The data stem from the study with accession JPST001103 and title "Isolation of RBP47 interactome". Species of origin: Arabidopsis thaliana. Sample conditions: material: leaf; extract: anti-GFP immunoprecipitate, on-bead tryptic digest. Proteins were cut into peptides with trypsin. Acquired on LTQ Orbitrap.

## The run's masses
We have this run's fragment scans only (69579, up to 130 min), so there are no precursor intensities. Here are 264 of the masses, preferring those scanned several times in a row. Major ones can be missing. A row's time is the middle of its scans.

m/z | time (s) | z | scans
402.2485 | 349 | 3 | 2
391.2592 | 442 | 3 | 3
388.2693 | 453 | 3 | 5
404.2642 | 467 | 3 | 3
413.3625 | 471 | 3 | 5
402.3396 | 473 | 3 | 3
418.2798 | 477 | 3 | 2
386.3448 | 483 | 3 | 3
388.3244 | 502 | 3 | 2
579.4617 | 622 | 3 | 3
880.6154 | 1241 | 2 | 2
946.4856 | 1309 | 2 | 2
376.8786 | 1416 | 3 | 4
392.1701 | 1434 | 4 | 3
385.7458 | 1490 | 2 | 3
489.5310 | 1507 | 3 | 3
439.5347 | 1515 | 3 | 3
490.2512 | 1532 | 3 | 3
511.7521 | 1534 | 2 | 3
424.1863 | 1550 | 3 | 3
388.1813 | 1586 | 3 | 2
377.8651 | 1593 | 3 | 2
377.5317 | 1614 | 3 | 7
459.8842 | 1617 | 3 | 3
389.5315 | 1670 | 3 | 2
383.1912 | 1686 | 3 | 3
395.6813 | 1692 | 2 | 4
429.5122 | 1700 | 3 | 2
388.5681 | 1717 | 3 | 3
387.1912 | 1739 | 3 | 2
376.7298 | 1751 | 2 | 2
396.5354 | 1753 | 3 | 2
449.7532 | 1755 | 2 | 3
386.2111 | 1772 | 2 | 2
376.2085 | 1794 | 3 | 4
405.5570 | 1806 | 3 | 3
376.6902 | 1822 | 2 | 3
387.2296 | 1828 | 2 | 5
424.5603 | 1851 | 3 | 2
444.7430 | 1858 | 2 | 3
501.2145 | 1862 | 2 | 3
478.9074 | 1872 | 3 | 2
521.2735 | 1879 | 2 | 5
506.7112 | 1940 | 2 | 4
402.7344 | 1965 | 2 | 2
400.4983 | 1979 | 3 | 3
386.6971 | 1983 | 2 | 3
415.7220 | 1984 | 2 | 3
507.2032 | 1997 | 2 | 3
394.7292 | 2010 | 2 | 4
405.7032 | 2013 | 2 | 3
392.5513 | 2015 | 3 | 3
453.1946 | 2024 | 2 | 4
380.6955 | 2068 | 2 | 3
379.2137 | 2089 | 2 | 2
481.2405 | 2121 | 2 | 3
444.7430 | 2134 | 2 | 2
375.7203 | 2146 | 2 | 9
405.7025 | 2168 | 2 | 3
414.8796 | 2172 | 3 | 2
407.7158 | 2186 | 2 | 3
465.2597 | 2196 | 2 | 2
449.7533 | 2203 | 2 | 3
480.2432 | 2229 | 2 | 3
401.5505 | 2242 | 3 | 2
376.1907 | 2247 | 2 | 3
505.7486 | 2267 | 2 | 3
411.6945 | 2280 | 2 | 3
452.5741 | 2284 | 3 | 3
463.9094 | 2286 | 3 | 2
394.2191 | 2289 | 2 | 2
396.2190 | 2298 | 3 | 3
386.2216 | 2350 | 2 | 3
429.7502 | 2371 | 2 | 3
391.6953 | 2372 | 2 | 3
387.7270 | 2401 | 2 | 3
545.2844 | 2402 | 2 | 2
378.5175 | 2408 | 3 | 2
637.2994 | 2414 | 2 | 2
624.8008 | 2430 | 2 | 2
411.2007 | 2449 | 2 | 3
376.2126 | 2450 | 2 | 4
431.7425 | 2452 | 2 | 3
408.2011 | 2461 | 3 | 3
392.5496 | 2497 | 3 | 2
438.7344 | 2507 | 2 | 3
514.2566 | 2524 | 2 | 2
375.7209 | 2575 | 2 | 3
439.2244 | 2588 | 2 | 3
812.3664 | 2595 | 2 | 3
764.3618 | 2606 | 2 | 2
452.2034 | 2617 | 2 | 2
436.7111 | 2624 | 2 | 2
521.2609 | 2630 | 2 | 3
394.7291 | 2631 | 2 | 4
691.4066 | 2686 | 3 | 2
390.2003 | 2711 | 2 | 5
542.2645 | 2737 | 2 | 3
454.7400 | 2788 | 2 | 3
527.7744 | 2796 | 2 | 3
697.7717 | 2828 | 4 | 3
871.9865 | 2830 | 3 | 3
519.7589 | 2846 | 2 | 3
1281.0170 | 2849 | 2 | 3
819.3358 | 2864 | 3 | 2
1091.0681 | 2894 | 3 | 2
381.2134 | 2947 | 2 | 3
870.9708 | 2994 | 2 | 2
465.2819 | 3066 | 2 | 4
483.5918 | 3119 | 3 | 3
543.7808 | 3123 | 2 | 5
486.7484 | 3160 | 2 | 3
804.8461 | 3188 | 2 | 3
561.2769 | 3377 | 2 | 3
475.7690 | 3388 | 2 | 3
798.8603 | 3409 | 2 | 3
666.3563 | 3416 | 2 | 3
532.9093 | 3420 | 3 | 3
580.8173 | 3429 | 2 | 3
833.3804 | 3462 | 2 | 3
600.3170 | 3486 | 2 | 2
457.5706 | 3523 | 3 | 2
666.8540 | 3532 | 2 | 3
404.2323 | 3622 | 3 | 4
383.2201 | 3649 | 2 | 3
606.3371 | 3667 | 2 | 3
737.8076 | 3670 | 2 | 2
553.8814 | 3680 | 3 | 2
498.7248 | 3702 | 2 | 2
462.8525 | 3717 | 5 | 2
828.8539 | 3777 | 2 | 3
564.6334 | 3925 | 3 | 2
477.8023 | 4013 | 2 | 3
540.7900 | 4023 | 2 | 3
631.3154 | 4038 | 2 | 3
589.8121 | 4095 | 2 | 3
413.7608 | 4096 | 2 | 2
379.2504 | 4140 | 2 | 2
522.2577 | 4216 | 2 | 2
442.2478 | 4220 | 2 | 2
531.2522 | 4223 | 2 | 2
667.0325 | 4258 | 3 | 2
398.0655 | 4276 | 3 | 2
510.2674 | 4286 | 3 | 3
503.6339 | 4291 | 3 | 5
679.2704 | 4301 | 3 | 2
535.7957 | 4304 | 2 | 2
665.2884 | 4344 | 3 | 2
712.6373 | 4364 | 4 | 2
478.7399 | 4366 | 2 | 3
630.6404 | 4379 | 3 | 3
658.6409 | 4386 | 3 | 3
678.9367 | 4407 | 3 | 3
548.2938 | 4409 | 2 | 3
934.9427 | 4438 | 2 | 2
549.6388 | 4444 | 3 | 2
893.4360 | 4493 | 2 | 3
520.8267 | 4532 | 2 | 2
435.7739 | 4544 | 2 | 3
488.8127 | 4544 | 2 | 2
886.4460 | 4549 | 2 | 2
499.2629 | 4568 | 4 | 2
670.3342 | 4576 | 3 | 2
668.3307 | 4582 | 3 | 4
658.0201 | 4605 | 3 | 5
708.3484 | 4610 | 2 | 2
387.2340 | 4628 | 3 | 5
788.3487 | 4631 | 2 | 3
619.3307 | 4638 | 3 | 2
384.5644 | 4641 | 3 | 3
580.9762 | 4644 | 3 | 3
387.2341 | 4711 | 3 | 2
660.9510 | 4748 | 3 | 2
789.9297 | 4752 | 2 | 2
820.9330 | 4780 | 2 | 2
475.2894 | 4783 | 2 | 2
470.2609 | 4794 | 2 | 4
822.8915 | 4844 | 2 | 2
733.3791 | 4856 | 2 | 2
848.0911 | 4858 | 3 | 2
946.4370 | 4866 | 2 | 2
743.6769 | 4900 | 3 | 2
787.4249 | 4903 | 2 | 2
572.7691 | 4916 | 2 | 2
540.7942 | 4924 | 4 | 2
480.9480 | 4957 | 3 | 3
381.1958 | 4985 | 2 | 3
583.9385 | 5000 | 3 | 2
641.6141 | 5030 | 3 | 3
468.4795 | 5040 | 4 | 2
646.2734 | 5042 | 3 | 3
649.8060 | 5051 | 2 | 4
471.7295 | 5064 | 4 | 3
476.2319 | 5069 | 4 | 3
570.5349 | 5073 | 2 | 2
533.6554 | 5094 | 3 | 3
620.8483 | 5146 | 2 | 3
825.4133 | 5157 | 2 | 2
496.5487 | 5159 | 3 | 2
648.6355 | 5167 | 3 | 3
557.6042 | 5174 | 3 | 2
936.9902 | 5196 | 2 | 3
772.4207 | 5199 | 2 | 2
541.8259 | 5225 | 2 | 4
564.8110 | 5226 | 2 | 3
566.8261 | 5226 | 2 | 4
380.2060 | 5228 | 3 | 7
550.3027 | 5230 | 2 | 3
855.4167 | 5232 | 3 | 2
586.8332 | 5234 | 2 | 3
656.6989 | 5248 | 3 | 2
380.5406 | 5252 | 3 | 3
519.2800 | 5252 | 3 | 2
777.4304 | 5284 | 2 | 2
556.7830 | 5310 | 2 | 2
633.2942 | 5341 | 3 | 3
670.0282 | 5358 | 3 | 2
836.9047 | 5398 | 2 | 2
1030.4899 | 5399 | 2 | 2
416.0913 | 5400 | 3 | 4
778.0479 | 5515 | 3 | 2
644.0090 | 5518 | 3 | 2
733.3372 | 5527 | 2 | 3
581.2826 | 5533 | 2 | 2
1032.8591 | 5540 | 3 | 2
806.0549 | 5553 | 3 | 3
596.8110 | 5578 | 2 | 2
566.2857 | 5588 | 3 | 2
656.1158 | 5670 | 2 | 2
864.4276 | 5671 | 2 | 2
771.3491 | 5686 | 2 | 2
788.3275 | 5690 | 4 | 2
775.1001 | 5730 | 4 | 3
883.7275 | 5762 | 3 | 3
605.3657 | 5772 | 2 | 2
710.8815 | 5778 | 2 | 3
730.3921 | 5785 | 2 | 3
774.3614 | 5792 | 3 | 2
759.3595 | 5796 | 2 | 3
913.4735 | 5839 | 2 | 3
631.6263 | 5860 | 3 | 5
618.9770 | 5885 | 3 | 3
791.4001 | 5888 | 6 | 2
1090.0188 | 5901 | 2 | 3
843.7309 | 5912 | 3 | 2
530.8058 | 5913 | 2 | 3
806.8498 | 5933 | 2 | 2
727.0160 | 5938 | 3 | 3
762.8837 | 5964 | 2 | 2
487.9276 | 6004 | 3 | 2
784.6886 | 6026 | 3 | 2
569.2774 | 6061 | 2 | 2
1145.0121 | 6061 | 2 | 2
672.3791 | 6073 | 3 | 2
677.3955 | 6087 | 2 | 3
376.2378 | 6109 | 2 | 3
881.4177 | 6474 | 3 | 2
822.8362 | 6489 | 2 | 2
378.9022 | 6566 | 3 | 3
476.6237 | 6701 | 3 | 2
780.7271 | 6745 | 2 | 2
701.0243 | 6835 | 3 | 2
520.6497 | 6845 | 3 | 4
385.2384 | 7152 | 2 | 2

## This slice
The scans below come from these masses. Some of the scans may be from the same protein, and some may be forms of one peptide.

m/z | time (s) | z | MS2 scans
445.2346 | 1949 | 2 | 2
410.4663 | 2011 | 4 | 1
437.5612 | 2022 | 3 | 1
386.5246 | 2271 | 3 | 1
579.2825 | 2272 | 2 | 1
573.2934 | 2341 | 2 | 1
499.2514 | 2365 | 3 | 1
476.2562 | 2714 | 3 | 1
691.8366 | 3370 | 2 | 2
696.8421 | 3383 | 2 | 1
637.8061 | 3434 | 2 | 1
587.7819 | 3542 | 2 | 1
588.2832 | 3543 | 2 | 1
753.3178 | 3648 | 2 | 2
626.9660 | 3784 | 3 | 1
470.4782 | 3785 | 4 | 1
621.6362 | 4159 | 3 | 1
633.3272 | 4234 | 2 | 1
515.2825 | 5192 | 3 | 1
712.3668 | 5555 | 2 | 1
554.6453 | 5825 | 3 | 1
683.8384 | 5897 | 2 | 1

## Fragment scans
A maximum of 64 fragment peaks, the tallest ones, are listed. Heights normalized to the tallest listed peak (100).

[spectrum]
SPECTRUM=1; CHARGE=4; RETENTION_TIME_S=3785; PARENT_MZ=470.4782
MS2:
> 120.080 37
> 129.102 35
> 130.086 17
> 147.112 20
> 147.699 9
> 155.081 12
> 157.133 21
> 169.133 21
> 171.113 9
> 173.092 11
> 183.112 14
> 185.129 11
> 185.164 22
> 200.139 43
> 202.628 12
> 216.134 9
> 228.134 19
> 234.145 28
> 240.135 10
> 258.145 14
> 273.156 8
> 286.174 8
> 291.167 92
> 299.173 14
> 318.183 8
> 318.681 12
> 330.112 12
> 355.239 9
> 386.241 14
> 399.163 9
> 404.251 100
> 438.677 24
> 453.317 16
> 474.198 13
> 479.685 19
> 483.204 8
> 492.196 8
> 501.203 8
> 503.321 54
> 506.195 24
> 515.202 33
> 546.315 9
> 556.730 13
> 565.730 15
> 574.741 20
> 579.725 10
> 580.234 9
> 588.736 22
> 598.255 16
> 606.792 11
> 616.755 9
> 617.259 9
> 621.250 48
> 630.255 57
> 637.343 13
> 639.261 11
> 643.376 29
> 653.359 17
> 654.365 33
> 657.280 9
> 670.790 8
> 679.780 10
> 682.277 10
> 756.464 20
Peptide candidates: {"EAM(ox)KDDHDAFTVVIGSK": "99%"}
What each peak is:
147.112,y1
234.145,y2
291.167,y3
404.251,y4
202.628,y4 2+
503.321,y5
479.685,b8 2+
515.202,b9 2+
588.736,b10 2+
639.261,b11 2+
129.102,y1-H2O
130.086,y1-NH3
216.134,y2-H2O
273.156,y3-H2O
386.241,y4-H2O
330.112,b3-H2O
506.195,b9-H2O 2+
579.725,b10-H2O 2+
630.255,b11-H2O 2+
173.092,a2
171.113,IG internal
240.135,IGS-H2O internal
258.145,IGS internal
120.080,immonium F

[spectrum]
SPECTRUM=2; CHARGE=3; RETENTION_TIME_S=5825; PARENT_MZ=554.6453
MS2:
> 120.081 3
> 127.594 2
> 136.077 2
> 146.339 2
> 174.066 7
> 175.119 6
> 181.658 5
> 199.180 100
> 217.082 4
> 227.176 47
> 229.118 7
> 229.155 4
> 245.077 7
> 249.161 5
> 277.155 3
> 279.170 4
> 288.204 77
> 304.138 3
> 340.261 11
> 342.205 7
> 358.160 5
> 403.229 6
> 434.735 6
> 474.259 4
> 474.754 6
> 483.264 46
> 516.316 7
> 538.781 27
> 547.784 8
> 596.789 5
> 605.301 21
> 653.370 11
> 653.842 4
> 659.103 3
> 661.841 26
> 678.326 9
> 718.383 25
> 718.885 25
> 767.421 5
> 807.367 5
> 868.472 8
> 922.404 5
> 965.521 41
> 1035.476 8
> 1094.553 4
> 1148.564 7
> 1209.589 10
Peptide candidates: {"LLLLDEPTNHLDLR": "99%"}
What each peak is:
175.119,y1
288.204,y2
403.229,y3
516.316,y4
653.370,y5
767.421,y6
868.472,y7
434.735,y7 2+
965.521,y8
483.264,y8 2+
1094.553,y9
547.784,y9 2+
1209.589,y10
605.301,y10 2+
661.841,y11 2+
718.383,y12 2+
227.176,b2
340.261,b3
474.259,y8-H2O 2+
474.754,y8-NH3 2+
538.781,y9-H2O 2+
596.789,y10-NH3 2+
199.180,a2
217.082,DE-CO internal
229.118,LD internal
245.077,DE internal
342.205,LLD internal
358.160,LDE internal
678.326,PTNHLD internal
718.885,y12 2+ 13C

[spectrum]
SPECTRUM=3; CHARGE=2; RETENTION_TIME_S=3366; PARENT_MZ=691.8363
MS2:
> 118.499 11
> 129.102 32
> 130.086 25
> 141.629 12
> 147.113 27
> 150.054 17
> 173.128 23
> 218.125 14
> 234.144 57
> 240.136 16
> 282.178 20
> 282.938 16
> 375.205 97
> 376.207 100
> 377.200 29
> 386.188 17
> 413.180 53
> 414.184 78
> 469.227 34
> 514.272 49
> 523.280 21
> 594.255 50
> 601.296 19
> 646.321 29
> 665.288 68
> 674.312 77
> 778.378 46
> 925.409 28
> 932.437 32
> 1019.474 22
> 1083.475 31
Peptide candidates: {"LSVSAM(ox)LAGM(ox)DQK": "99%"}
What each peak is:
147.113,y1
594.255,y5
665.288,y6
778.378,y7
925.409,y8
1083.475,y10
129.102,y1-H2O
130.086,y1-NH3
601.296,y6-CH4SO
1019.474,y10-CH4SO
282.178,b3-H2O
173.128,a2

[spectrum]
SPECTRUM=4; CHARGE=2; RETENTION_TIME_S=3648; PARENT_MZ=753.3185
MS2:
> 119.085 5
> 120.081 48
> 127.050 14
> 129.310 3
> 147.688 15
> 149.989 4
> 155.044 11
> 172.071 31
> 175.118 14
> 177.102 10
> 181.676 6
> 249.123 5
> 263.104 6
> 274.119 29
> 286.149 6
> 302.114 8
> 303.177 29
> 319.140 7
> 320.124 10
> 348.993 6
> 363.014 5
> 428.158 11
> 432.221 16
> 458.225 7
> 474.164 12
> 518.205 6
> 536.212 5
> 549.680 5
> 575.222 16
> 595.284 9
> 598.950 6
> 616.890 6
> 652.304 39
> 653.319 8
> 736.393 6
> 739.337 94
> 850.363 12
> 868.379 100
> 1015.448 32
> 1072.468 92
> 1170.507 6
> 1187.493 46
Peptide candidates: {"GNFDGFESGYEQR": "99%"}
What each peak is:
175.118,y1
303.177,y2
432.221,y3
595.284,y4
652.304,y5
739.337,y6
868.379,y7
1015.448,y8
1072.468,y9
1187.493,y10
172.071,b2
319.140,b3
286.149,y2-NH3
850.363,y7-H2O
155.044,b2-NH3
302.114,b3-NH3
474.164,b5-NH3
263.104,FD internal
320.124,FDG internal
120.081,immonium F

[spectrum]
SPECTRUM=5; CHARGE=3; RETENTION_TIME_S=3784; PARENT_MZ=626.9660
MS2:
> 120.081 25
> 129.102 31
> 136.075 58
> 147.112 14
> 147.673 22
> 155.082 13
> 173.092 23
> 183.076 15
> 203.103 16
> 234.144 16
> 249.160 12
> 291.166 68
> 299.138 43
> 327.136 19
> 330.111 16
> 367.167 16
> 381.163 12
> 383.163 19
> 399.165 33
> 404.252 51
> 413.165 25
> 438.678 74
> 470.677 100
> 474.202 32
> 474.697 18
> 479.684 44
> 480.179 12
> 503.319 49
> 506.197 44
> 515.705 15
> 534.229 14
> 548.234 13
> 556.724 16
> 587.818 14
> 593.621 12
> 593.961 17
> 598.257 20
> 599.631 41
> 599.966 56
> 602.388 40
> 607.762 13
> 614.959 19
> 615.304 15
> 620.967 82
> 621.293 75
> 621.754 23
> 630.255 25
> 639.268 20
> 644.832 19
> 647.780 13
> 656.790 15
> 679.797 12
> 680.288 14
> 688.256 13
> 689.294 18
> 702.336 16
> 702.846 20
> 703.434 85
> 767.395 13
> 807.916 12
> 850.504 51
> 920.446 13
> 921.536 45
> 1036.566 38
Same neutral mass as scan 1, at another charge and at about the same time. Shared peaks include that scan's b8 2+, b11 2+, y1, y2, y3, y4 and y5.
Peptide candidates: {"EAM(ox)KDDHDAFTVVIGSK": "99%"}
What each peak is:
147.112,y1
234.144,y2
291.166,y3
404.252,y4
503.319,y5
602.388,y6
703.434,y7
850.504,y8
921.536,y9
1036.566,y10
644.832,y12 2+
702.336,y13 2+
479.684,b8 2+
639.268,b11 2+
129.102,y1-H2O
183.076,b2-H2O
330.111,b3-H2O
688.256,b6-H2O
413.165,b7-H2O 2+
470.677,b8-H2O 2+
506.197,b9-H2O 2+
630.255,b11-H2O 2+
679.797,b12-H2O 2+
680.288,b12-NH3 2+
173.092,a2
620.967,precursor-H2O 3+
621.293,precursor-NH3 3+
120.081,immonium F

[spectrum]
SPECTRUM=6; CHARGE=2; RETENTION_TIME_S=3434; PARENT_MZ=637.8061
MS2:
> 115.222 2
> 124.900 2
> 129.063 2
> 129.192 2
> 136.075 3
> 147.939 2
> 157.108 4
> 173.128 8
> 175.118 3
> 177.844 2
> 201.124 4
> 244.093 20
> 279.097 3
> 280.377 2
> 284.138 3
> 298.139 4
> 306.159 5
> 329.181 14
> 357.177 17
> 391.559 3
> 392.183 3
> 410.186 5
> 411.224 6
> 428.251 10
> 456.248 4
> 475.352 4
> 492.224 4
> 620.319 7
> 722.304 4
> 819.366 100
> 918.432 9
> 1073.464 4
Peptide candidates: {"AGDLVPTEGEMR": "99%"}
What each peak is:
175.118,y1
306.159,y2
492.224,y4
819.366,y7
410.186,y7 2+
918.432,y8
244.093,b3
357.177,b4
456.248,b5
157.108,y1-H2O
329.181,a4
428.251,a5

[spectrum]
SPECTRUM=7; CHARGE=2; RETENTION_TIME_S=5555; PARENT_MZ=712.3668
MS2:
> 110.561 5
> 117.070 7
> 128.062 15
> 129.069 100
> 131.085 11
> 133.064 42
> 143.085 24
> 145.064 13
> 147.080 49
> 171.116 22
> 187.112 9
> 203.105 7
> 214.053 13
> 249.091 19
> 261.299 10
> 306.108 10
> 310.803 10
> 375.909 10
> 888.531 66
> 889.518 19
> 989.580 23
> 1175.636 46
Peptide candidates: {"TM(ox)GETPVQYLLR": "90%"}
What each peak is:
888.531,y7
989.580,y8
1175.636,y10
249.091,b2

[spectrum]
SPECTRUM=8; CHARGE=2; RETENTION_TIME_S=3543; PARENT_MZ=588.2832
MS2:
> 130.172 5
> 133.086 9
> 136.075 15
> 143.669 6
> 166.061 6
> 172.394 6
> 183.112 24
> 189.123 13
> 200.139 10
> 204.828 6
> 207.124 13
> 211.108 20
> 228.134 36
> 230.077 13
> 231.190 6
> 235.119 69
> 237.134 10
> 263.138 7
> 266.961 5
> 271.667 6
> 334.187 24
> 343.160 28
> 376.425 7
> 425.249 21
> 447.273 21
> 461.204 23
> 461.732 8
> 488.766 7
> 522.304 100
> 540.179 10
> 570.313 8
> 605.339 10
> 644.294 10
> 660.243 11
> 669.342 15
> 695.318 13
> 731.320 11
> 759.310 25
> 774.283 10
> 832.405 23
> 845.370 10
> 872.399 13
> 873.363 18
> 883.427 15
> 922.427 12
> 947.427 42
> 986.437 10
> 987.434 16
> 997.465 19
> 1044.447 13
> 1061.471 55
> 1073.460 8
Peptide candidates: {"INDISFYM(ox)R isolated at M+1": "60%", "something else": "40%"}
What each peak is:
832.405,y6
947.427,y7
1061.471,y8
228.134,b2
343.160,b3
883.427,y7-CH4SO
1044.447,y8-NH3
211.108,b2-NH3
200.139,a2
136.075,immonium Y

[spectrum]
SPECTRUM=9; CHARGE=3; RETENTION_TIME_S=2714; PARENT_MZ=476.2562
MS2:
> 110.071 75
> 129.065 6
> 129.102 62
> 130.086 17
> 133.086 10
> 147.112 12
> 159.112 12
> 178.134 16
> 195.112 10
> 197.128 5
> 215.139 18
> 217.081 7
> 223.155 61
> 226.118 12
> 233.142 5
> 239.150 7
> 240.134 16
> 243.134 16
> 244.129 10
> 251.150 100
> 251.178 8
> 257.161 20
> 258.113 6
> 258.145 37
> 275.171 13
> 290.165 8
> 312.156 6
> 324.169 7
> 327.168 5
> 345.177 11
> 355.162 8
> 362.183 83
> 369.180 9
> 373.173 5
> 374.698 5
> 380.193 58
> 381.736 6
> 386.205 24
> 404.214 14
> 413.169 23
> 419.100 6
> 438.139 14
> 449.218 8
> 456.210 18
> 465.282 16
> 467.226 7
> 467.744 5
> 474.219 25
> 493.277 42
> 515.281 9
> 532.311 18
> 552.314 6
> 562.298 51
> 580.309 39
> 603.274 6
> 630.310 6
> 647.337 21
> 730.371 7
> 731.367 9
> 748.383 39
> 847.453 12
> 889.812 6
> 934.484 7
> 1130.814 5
Peptide candidates: {"HLEISVTDKEQK": "99%"}
What each peak is:
147.112,y1
275.171,y2
404.214,y3
532.311,y4
647.337,y5
324.169,y5 2+
748.383,y6
374.698,y6 2+
847.453,y7
934.484,y8
467.744,y8 2+
251.150,b2
380.193,b3
493.277,b4
580.309,b5
129.102,y1-H2O
130.086,y1-NH3
257.161,y2-H2O
258.145,y2-NH3
386.205,y3-H2O
515.281,y4-NH3
630.310,y5-NH3
730.371,y6-H2O
233.142,b2-H2O
362.183,b3-H2O
562.298,b5-H2O
223.155,a2
465.282,a4
552.314,a5
215.139,LE-CO internal
217.081,TD internal
243.134,LE internal
244.129,DK internal
327.168,TDK-H2O internal
345.177,TDK internal
355.162,DKE-H2O internal
373.173,DKE internal
474.219,TDKE internal
110.071,immonium H

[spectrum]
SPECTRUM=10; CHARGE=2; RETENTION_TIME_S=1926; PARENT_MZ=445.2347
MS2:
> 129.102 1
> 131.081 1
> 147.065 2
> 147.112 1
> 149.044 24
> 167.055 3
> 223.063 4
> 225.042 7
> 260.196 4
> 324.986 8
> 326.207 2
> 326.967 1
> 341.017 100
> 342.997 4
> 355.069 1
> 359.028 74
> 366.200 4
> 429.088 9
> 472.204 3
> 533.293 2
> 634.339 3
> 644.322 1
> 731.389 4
Peptide candidates: {"ASPTSADIK": "65%", "ASPTTGDIK": "25%"}
What each peak is under the best match:
147.112,y1
260.196,y2
533.293,y5
634.339,y6
731.389,y7
366.200,y7 2+
129.102,y1-H2O
131.081,a2

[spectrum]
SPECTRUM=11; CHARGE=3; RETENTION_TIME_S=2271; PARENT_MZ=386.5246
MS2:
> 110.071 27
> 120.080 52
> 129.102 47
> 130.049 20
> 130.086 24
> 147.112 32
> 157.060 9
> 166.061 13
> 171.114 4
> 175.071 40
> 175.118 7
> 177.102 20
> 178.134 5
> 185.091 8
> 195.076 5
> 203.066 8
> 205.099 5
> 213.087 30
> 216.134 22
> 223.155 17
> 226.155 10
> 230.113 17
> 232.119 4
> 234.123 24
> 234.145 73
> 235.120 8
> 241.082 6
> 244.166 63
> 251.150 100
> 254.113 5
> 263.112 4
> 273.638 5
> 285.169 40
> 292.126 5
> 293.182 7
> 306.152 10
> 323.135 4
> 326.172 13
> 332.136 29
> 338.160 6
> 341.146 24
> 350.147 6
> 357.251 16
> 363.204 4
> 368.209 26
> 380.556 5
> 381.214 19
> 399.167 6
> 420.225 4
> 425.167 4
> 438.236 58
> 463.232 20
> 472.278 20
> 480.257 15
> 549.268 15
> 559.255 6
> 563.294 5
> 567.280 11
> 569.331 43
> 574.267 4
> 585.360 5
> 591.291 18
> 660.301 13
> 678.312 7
Peptide candidates: {"LHPDQEGFSK": "99%"}
What each peak is:
147.112,y1
234.145,y2
381.214,y3
438.236,y4
567.280,y5
251.150,b2
463.232,b4
232.119,b4 2+
591.291,b5
129.102,y1-H2O
130.086,y1-NH3
216.134,y2-H2O
363.204,y3-H2O
420.225,y4-H2O
549.268,y5-H2O
678.312,y6-NH3
574.267,b5-NH3
223.155,a2
563.294,a5
177.102,GF-CO internal
185.091,PD-CO internal
205.099,GF internal
213.087,PD internal
235.120,HP internal
341.146,PDQ internal
350.147,HPD internal
110.071,immonium H
120.080,immonium F

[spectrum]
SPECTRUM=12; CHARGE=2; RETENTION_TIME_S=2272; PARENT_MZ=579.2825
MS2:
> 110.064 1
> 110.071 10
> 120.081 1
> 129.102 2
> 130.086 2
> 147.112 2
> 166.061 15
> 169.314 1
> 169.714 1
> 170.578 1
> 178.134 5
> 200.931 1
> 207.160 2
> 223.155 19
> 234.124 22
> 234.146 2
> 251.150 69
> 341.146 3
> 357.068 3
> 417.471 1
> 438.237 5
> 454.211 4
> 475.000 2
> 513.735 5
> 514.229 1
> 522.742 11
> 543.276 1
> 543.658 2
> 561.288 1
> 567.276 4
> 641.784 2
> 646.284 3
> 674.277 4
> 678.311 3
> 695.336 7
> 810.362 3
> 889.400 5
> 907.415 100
Same neutral mass as scan 11, at another charge and at about the same time. The peaks in common include that scan's b2, y1, y2, y4 and y5.
Peptide candidates: {"LHPDQEGFSK": "99%"}
What each peak is:
147.112,y1
234.146,y2
438.237,y4
567.276,y5
695.336,y6
810.362,y7
907.415,y8
454.211,y8 2+
522.742,y9 2+
251.150,b2
129.102,y1-H2O
130.086,y1-NH3
678.311,y6-NH3
889.400,y8-H2O
513.735,y9-H2O 2+
514.229,y9-NH3 2+
223.155,a2
341.146,PDQ internal
674.277,PDQEGF internal
110.071,immonium H
120.081,immonium F

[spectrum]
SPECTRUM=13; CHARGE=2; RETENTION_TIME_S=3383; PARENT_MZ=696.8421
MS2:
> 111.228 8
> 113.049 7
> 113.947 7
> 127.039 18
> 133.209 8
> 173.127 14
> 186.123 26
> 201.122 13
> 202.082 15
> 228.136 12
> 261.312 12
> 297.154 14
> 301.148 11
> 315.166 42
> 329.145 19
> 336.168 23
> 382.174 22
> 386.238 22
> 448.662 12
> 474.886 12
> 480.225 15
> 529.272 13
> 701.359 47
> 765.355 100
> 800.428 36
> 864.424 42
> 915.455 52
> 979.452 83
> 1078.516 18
Peptide candidates: {"LSNVDVGIDM(ox)GTR": "99%"}
What each peak is:
480.225,y4
765.355,y7
864.424,y8
979.452,y9
1078.516,y10
201.122,b2
315.166,b3
701.359,y7-CH4SO
800.428,y8-CH4SO
915.455,y9-CH4SO
297.154,b3-H2O
173.127,a2
202.082,SN internal
301.148,SNV internal
329.145,NVD internal

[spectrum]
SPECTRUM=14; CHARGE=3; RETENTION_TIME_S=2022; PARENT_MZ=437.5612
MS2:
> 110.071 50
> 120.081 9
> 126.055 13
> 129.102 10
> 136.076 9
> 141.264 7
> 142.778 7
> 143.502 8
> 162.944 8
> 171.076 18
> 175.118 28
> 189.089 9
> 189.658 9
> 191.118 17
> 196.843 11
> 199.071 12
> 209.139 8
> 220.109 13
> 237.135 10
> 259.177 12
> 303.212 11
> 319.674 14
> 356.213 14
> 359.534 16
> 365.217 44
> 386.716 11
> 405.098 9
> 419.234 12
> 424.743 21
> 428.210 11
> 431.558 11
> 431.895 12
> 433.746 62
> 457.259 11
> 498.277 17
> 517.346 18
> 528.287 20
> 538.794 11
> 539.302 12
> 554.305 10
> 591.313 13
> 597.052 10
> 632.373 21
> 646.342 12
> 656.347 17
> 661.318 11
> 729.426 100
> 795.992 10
Peptide candidates: {"ESEVHPDTLKR": "99%"}
What each peak is:
175.118,y1
303.212,y2
517.346,y4
259.177,y4 2+
632.373,y5
729.426,y6
365.217,y6 2+
433.746,y7 2+
591.313,y10 2+
356.213,y6-H2O 2+
424.743,y7-H2O 2+
538.794,y9-H2O 2+
199.071,b2-H2O
189.089,a2
431.558,precursor-H2O 3+
209.139,VH-CO internal
237.135,VH internal
110.071,immonium H
431.895,precursor-H2O 3+ 13C

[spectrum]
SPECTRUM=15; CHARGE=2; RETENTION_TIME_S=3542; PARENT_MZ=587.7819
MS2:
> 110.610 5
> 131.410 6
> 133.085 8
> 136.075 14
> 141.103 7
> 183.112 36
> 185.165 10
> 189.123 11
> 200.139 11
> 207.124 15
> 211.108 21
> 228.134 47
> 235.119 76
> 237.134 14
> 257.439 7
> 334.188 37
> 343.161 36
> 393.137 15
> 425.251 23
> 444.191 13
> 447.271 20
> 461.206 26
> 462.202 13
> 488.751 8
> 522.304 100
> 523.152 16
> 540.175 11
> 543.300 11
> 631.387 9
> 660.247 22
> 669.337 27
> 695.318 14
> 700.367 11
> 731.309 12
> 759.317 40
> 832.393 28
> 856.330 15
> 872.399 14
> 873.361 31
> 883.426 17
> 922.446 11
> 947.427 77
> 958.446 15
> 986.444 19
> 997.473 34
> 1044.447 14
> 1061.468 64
Peptide candidates: {"INDISFYM(ox)R": "55%", "something else": "45%"}
What each peak is:
832.393,y6
947.427,y7
1061.468,y8
228.134,b2
343.161,b3
883.426,y7-CH4SO
997.473,y8-CH4SO
1044.447,y8-NH3
211.108,b2-NH3
200.139,a2
136.075,immonium Y

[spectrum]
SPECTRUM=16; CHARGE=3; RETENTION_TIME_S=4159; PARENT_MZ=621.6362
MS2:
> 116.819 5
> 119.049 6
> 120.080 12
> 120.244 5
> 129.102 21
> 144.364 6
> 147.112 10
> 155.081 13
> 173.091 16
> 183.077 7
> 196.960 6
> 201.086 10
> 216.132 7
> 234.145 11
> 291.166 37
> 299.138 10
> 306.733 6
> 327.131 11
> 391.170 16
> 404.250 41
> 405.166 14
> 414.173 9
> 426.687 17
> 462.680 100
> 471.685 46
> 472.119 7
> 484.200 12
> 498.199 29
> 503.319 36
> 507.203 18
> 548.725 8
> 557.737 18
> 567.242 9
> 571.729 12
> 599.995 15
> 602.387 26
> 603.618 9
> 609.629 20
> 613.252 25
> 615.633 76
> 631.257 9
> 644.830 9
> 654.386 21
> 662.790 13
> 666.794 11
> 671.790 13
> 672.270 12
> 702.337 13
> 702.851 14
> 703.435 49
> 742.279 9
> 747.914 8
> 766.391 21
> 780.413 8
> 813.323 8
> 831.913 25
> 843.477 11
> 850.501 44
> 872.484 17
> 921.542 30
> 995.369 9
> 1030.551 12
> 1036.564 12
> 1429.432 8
Against scan 5, the neutral mass is about 15.99 Da lighter. Shared peaks include that scan's y5, y6, y7, y8, y9, y10, y12 2+ and y13 2+. Moved by the same mass, divided by the ion's charge: that scan's b8 2+ to 471.685.
Peptide candidates: {"EAMKDDHDAFTVVIGSK": "99%"}
What each peak is:
147.112,y1
234.145,y2
291.166,y3
404.250,y4
503.319,y5
602.387,y6
703.435,y7
850.501,y8
921.542,y9
1036.564,y10
644.830,y12 2+
702.337,y13 2+
766.391,y14 2+
831.913,y15 2+
201.086,b2
414.173,b7 2+
471.685,b8 2+
507.203,b9 2+
631.257,b11 2+
129.102,y1-H2O
216.132,y2-H2O
183.077,b2-H2O
672.270,b6-H2O
405.166,b7-H2O 2+
462.680,b8-H2O 2+
498.199,b9-H2O 2+
571.729,b10-H2O 2+
671.790,b12-H2O 2+
173.091,a2
615.633,precursor-H2O 3+
120.080,immonium F

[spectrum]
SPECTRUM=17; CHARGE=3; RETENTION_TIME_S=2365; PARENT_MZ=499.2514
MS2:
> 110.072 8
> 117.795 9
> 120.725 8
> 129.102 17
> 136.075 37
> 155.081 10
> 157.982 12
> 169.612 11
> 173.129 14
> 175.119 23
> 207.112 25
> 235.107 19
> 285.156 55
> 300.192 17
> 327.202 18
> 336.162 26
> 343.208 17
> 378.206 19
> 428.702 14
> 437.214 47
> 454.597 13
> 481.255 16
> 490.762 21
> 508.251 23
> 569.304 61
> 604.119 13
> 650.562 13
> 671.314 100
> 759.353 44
Peptide candidates: {"KTVDEEGPAPEAPR": "90%"}
What each peak is:
175.119,y1
343.208,y3
569.304,y5
285.156,y5 2+
759.353,b7
428.702,b8 2+

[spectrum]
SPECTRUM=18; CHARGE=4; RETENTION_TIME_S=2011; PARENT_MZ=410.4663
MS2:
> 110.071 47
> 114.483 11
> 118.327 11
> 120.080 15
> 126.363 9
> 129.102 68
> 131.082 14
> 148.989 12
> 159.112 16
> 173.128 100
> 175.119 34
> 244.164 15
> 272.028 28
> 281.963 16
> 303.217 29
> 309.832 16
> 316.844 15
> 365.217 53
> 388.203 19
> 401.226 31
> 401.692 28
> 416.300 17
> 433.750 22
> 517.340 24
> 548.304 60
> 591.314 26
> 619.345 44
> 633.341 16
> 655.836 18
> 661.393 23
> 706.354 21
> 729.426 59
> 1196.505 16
Relative to scan 14, this peptide measures about 328.17 Da heavier. The peaks in common include scan 14's y1, y2, y4, y6, y6 2+, y7 2+ and y10 2+.
Peptide candidates: {"AEKESEVHPDTLKR": "99%"}
What each peak is:
175.119,y1
303.217,y2
416.300,y3
517.340,y4
729.426,y6
365.217,y6 2+
433.750,y7 2+
591.314,y10 2+
655.836,y11 2+
110.071,immonium H

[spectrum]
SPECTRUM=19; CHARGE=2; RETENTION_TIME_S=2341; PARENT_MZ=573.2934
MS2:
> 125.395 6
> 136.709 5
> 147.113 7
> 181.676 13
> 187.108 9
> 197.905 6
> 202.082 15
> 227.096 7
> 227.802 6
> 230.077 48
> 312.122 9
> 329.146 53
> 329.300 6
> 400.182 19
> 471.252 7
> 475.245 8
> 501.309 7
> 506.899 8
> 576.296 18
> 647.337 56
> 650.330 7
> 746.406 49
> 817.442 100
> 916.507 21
Peptide candidates: {"NDVAVATGAAEK": "99%"}
What each peak is:
147.113,y1
475.245,y5
576.296,y6
647.337,y7
746.406,y8
817.442,y9
916.507,y10
230.077,b2
329.146,b3
400.182,b4
312.122,b3-NH3
202.082,a2

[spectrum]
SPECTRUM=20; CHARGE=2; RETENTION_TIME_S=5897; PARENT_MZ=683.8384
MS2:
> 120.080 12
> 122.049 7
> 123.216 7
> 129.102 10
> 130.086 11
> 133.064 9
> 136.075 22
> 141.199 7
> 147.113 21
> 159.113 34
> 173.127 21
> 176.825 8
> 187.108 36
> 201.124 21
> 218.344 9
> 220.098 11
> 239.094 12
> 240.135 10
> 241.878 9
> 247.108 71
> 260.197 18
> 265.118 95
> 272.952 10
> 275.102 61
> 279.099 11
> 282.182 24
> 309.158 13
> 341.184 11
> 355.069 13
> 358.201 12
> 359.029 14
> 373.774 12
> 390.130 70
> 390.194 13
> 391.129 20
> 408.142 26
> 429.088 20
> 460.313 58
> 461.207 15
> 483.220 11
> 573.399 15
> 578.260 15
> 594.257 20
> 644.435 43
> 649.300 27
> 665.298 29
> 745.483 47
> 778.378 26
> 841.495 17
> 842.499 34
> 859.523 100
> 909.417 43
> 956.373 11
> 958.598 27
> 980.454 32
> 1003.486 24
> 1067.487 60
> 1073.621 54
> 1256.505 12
Compared with scan 3, the neutral mass is about 16.00 Da lighter. Recurring here: scan 3's y1, y5, y6 and y7. Moved by the same mass: scan 3's y8 to 909.417, y10 to 1067.487.
Peptide candidates: {"LSVSAMLAGM(ox)DQK": "98%"}
What each peak is:
147.113,y1
594.257,y5
665.298,y6
778.378,y7
909.417,y8
980.454,y9
1067.487,y10
201.124,b2
129.102,y1-H2O
130.086,y1-NH3
1003.486,y10-CH4SO
282.182,b3-H2O
173.127,a2
391.129,M(ox)DQ internal
Looks chimeric with: EYDVNTAISLLK, 2+, precursor 683.37. Ions: y2 260.197, b3 408.142, y4 460.313, y5 573.399, y6 644.435, y7 745.483, y8 859.523, y9 958.598, y10 1073.621

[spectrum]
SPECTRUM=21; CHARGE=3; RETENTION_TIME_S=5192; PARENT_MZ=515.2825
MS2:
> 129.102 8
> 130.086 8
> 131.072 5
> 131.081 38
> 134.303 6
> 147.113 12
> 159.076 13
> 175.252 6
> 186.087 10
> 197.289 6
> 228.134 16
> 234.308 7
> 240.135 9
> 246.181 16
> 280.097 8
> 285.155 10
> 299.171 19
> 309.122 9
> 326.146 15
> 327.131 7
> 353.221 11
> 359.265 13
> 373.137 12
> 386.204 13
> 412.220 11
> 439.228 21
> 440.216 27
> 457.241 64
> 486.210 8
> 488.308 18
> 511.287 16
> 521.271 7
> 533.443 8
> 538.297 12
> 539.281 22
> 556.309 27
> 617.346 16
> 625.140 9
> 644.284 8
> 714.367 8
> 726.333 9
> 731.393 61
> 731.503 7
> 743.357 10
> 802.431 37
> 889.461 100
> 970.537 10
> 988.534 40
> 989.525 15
Peptide candidates: {"SALNAVVSANEELVK": "99%"}
What each peak is:
147.113,y1
246.181,y2
359.265,y3
488.308,y4
617.346,y5
731.393,y6
802.431,y7
889.461,y8
988.534,y9
159.076,b2
386.204,b4
457.241,b5
556.309,b6
129.102,y1-H2O
130.086,y1-NH3
714.367,y6-NH3
439.228,b5-H2O
440.216,b5-NH3
538.297,b6-H2O
539.281,b6-NH3
131.081,a2
186.087,NA internal
228.134,LN internal
285.155,NAV internal
299.171,ALN internal
373.137,NEE internal

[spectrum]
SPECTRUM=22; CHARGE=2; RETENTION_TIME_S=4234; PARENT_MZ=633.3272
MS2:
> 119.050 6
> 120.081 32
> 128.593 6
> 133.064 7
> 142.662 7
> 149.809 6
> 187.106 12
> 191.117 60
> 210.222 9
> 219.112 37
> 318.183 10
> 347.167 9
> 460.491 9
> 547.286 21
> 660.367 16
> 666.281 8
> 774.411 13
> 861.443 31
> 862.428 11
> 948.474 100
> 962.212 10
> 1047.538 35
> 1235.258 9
Peptide candidates: {"AFVSSNLSLGDR": "99%"}
What each peak is:
347.167,y3
547.286,y5
660.367,y6
774.411,y7
861.443,y8
948.474,y9
1047.538,y10
219.112,b2
318.183,b3
191.117,a2
187.106,VS internal
120.081,immonium F

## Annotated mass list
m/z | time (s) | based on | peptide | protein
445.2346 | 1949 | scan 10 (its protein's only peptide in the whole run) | ASPTSADIK (uncertain) | RPP2B, if the peptide is right (rests on one peptide)
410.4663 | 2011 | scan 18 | AEKESEVHPDTLKR | ERD7
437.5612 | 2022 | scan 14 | ESEVHPDTLKR | ERD7
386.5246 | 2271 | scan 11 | LHPDQEGFSK | ABCF4
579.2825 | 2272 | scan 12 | LHPDQEGFSK | ABCF4
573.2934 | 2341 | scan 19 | NDVAVATGAAEK | Translation initiation factor eIF2B subunit delta (A0A654G655)
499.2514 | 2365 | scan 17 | KTVDEEGPAPEAPR | ABCF4
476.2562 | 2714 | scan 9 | HLEISVTDKEQK | ABCF4
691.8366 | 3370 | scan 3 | LSVSAM(ox)LAGM(ox)DQK | ABCF4
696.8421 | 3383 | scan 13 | LSNVDVGIDM(ox)GTR | ABCF4
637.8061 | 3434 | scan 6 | AGDLVPTEGEMR | ABCF4
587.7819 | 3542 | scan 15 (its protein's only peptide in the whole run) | INDISFYM(ox)R (uncertain) | Transmembrane protein (F4IVQ7), if the peptide is right (rests on one peptide)
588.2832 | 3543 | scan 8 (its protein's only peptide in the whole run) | INDISFYM(ox)R isolated at M+1 (uncertain) | Transmembrane protein (F4IVQ7), if the peptide is right (rests on one peptide)
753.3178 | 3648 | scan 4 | GNFDGFESGYEQR | ABCF4
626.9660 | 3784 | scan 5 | EAM(ox)KDDHDAFTVVIGSK | ABCF4
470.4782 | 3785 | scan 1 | EAM(ox)KDDHDAFTVVIGSK | ABCF4
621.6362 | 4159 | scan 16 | EAMKDDHDAFTVVIGSK | ABCF4
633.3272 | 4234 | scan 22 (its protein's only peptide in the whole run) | AFVSSNLSLGDR | TIF3F1 (rests on one peptide)
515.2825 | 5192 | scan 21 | SALNAVVSANEELVK | ABCF4
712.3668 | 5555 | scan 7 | TM(ox)GETPVQYLLR | ABCF4
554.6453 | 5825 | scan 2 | LLLLDEPTNHLDLR | ABCF4
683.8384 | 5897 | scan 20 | LSVSAMLAGM(ox)DQK | ABCF4

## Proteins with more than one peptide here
- Scans 1, 2, 3, 4, 5, 6, 7, 9, 11, 12, 13, 16, 17, 20 and 21: 11 peptides of ABC transporter F family member 4 (ABCF4, Q9M1H3). These scans cover residues 31-43, 100-111, 130-146, 234-248, 340-353, 399-411, 461-474, 513-525, 544-555 and 574-595 of its 723 residues.
- Scans 14 and 18: 2 peptides of Protein EARLY-RESPONSIVE TO DEHYDRATION 7, chloroplastic (ERD7, O48832). These scans cover residues 294-307 of its 452 residues.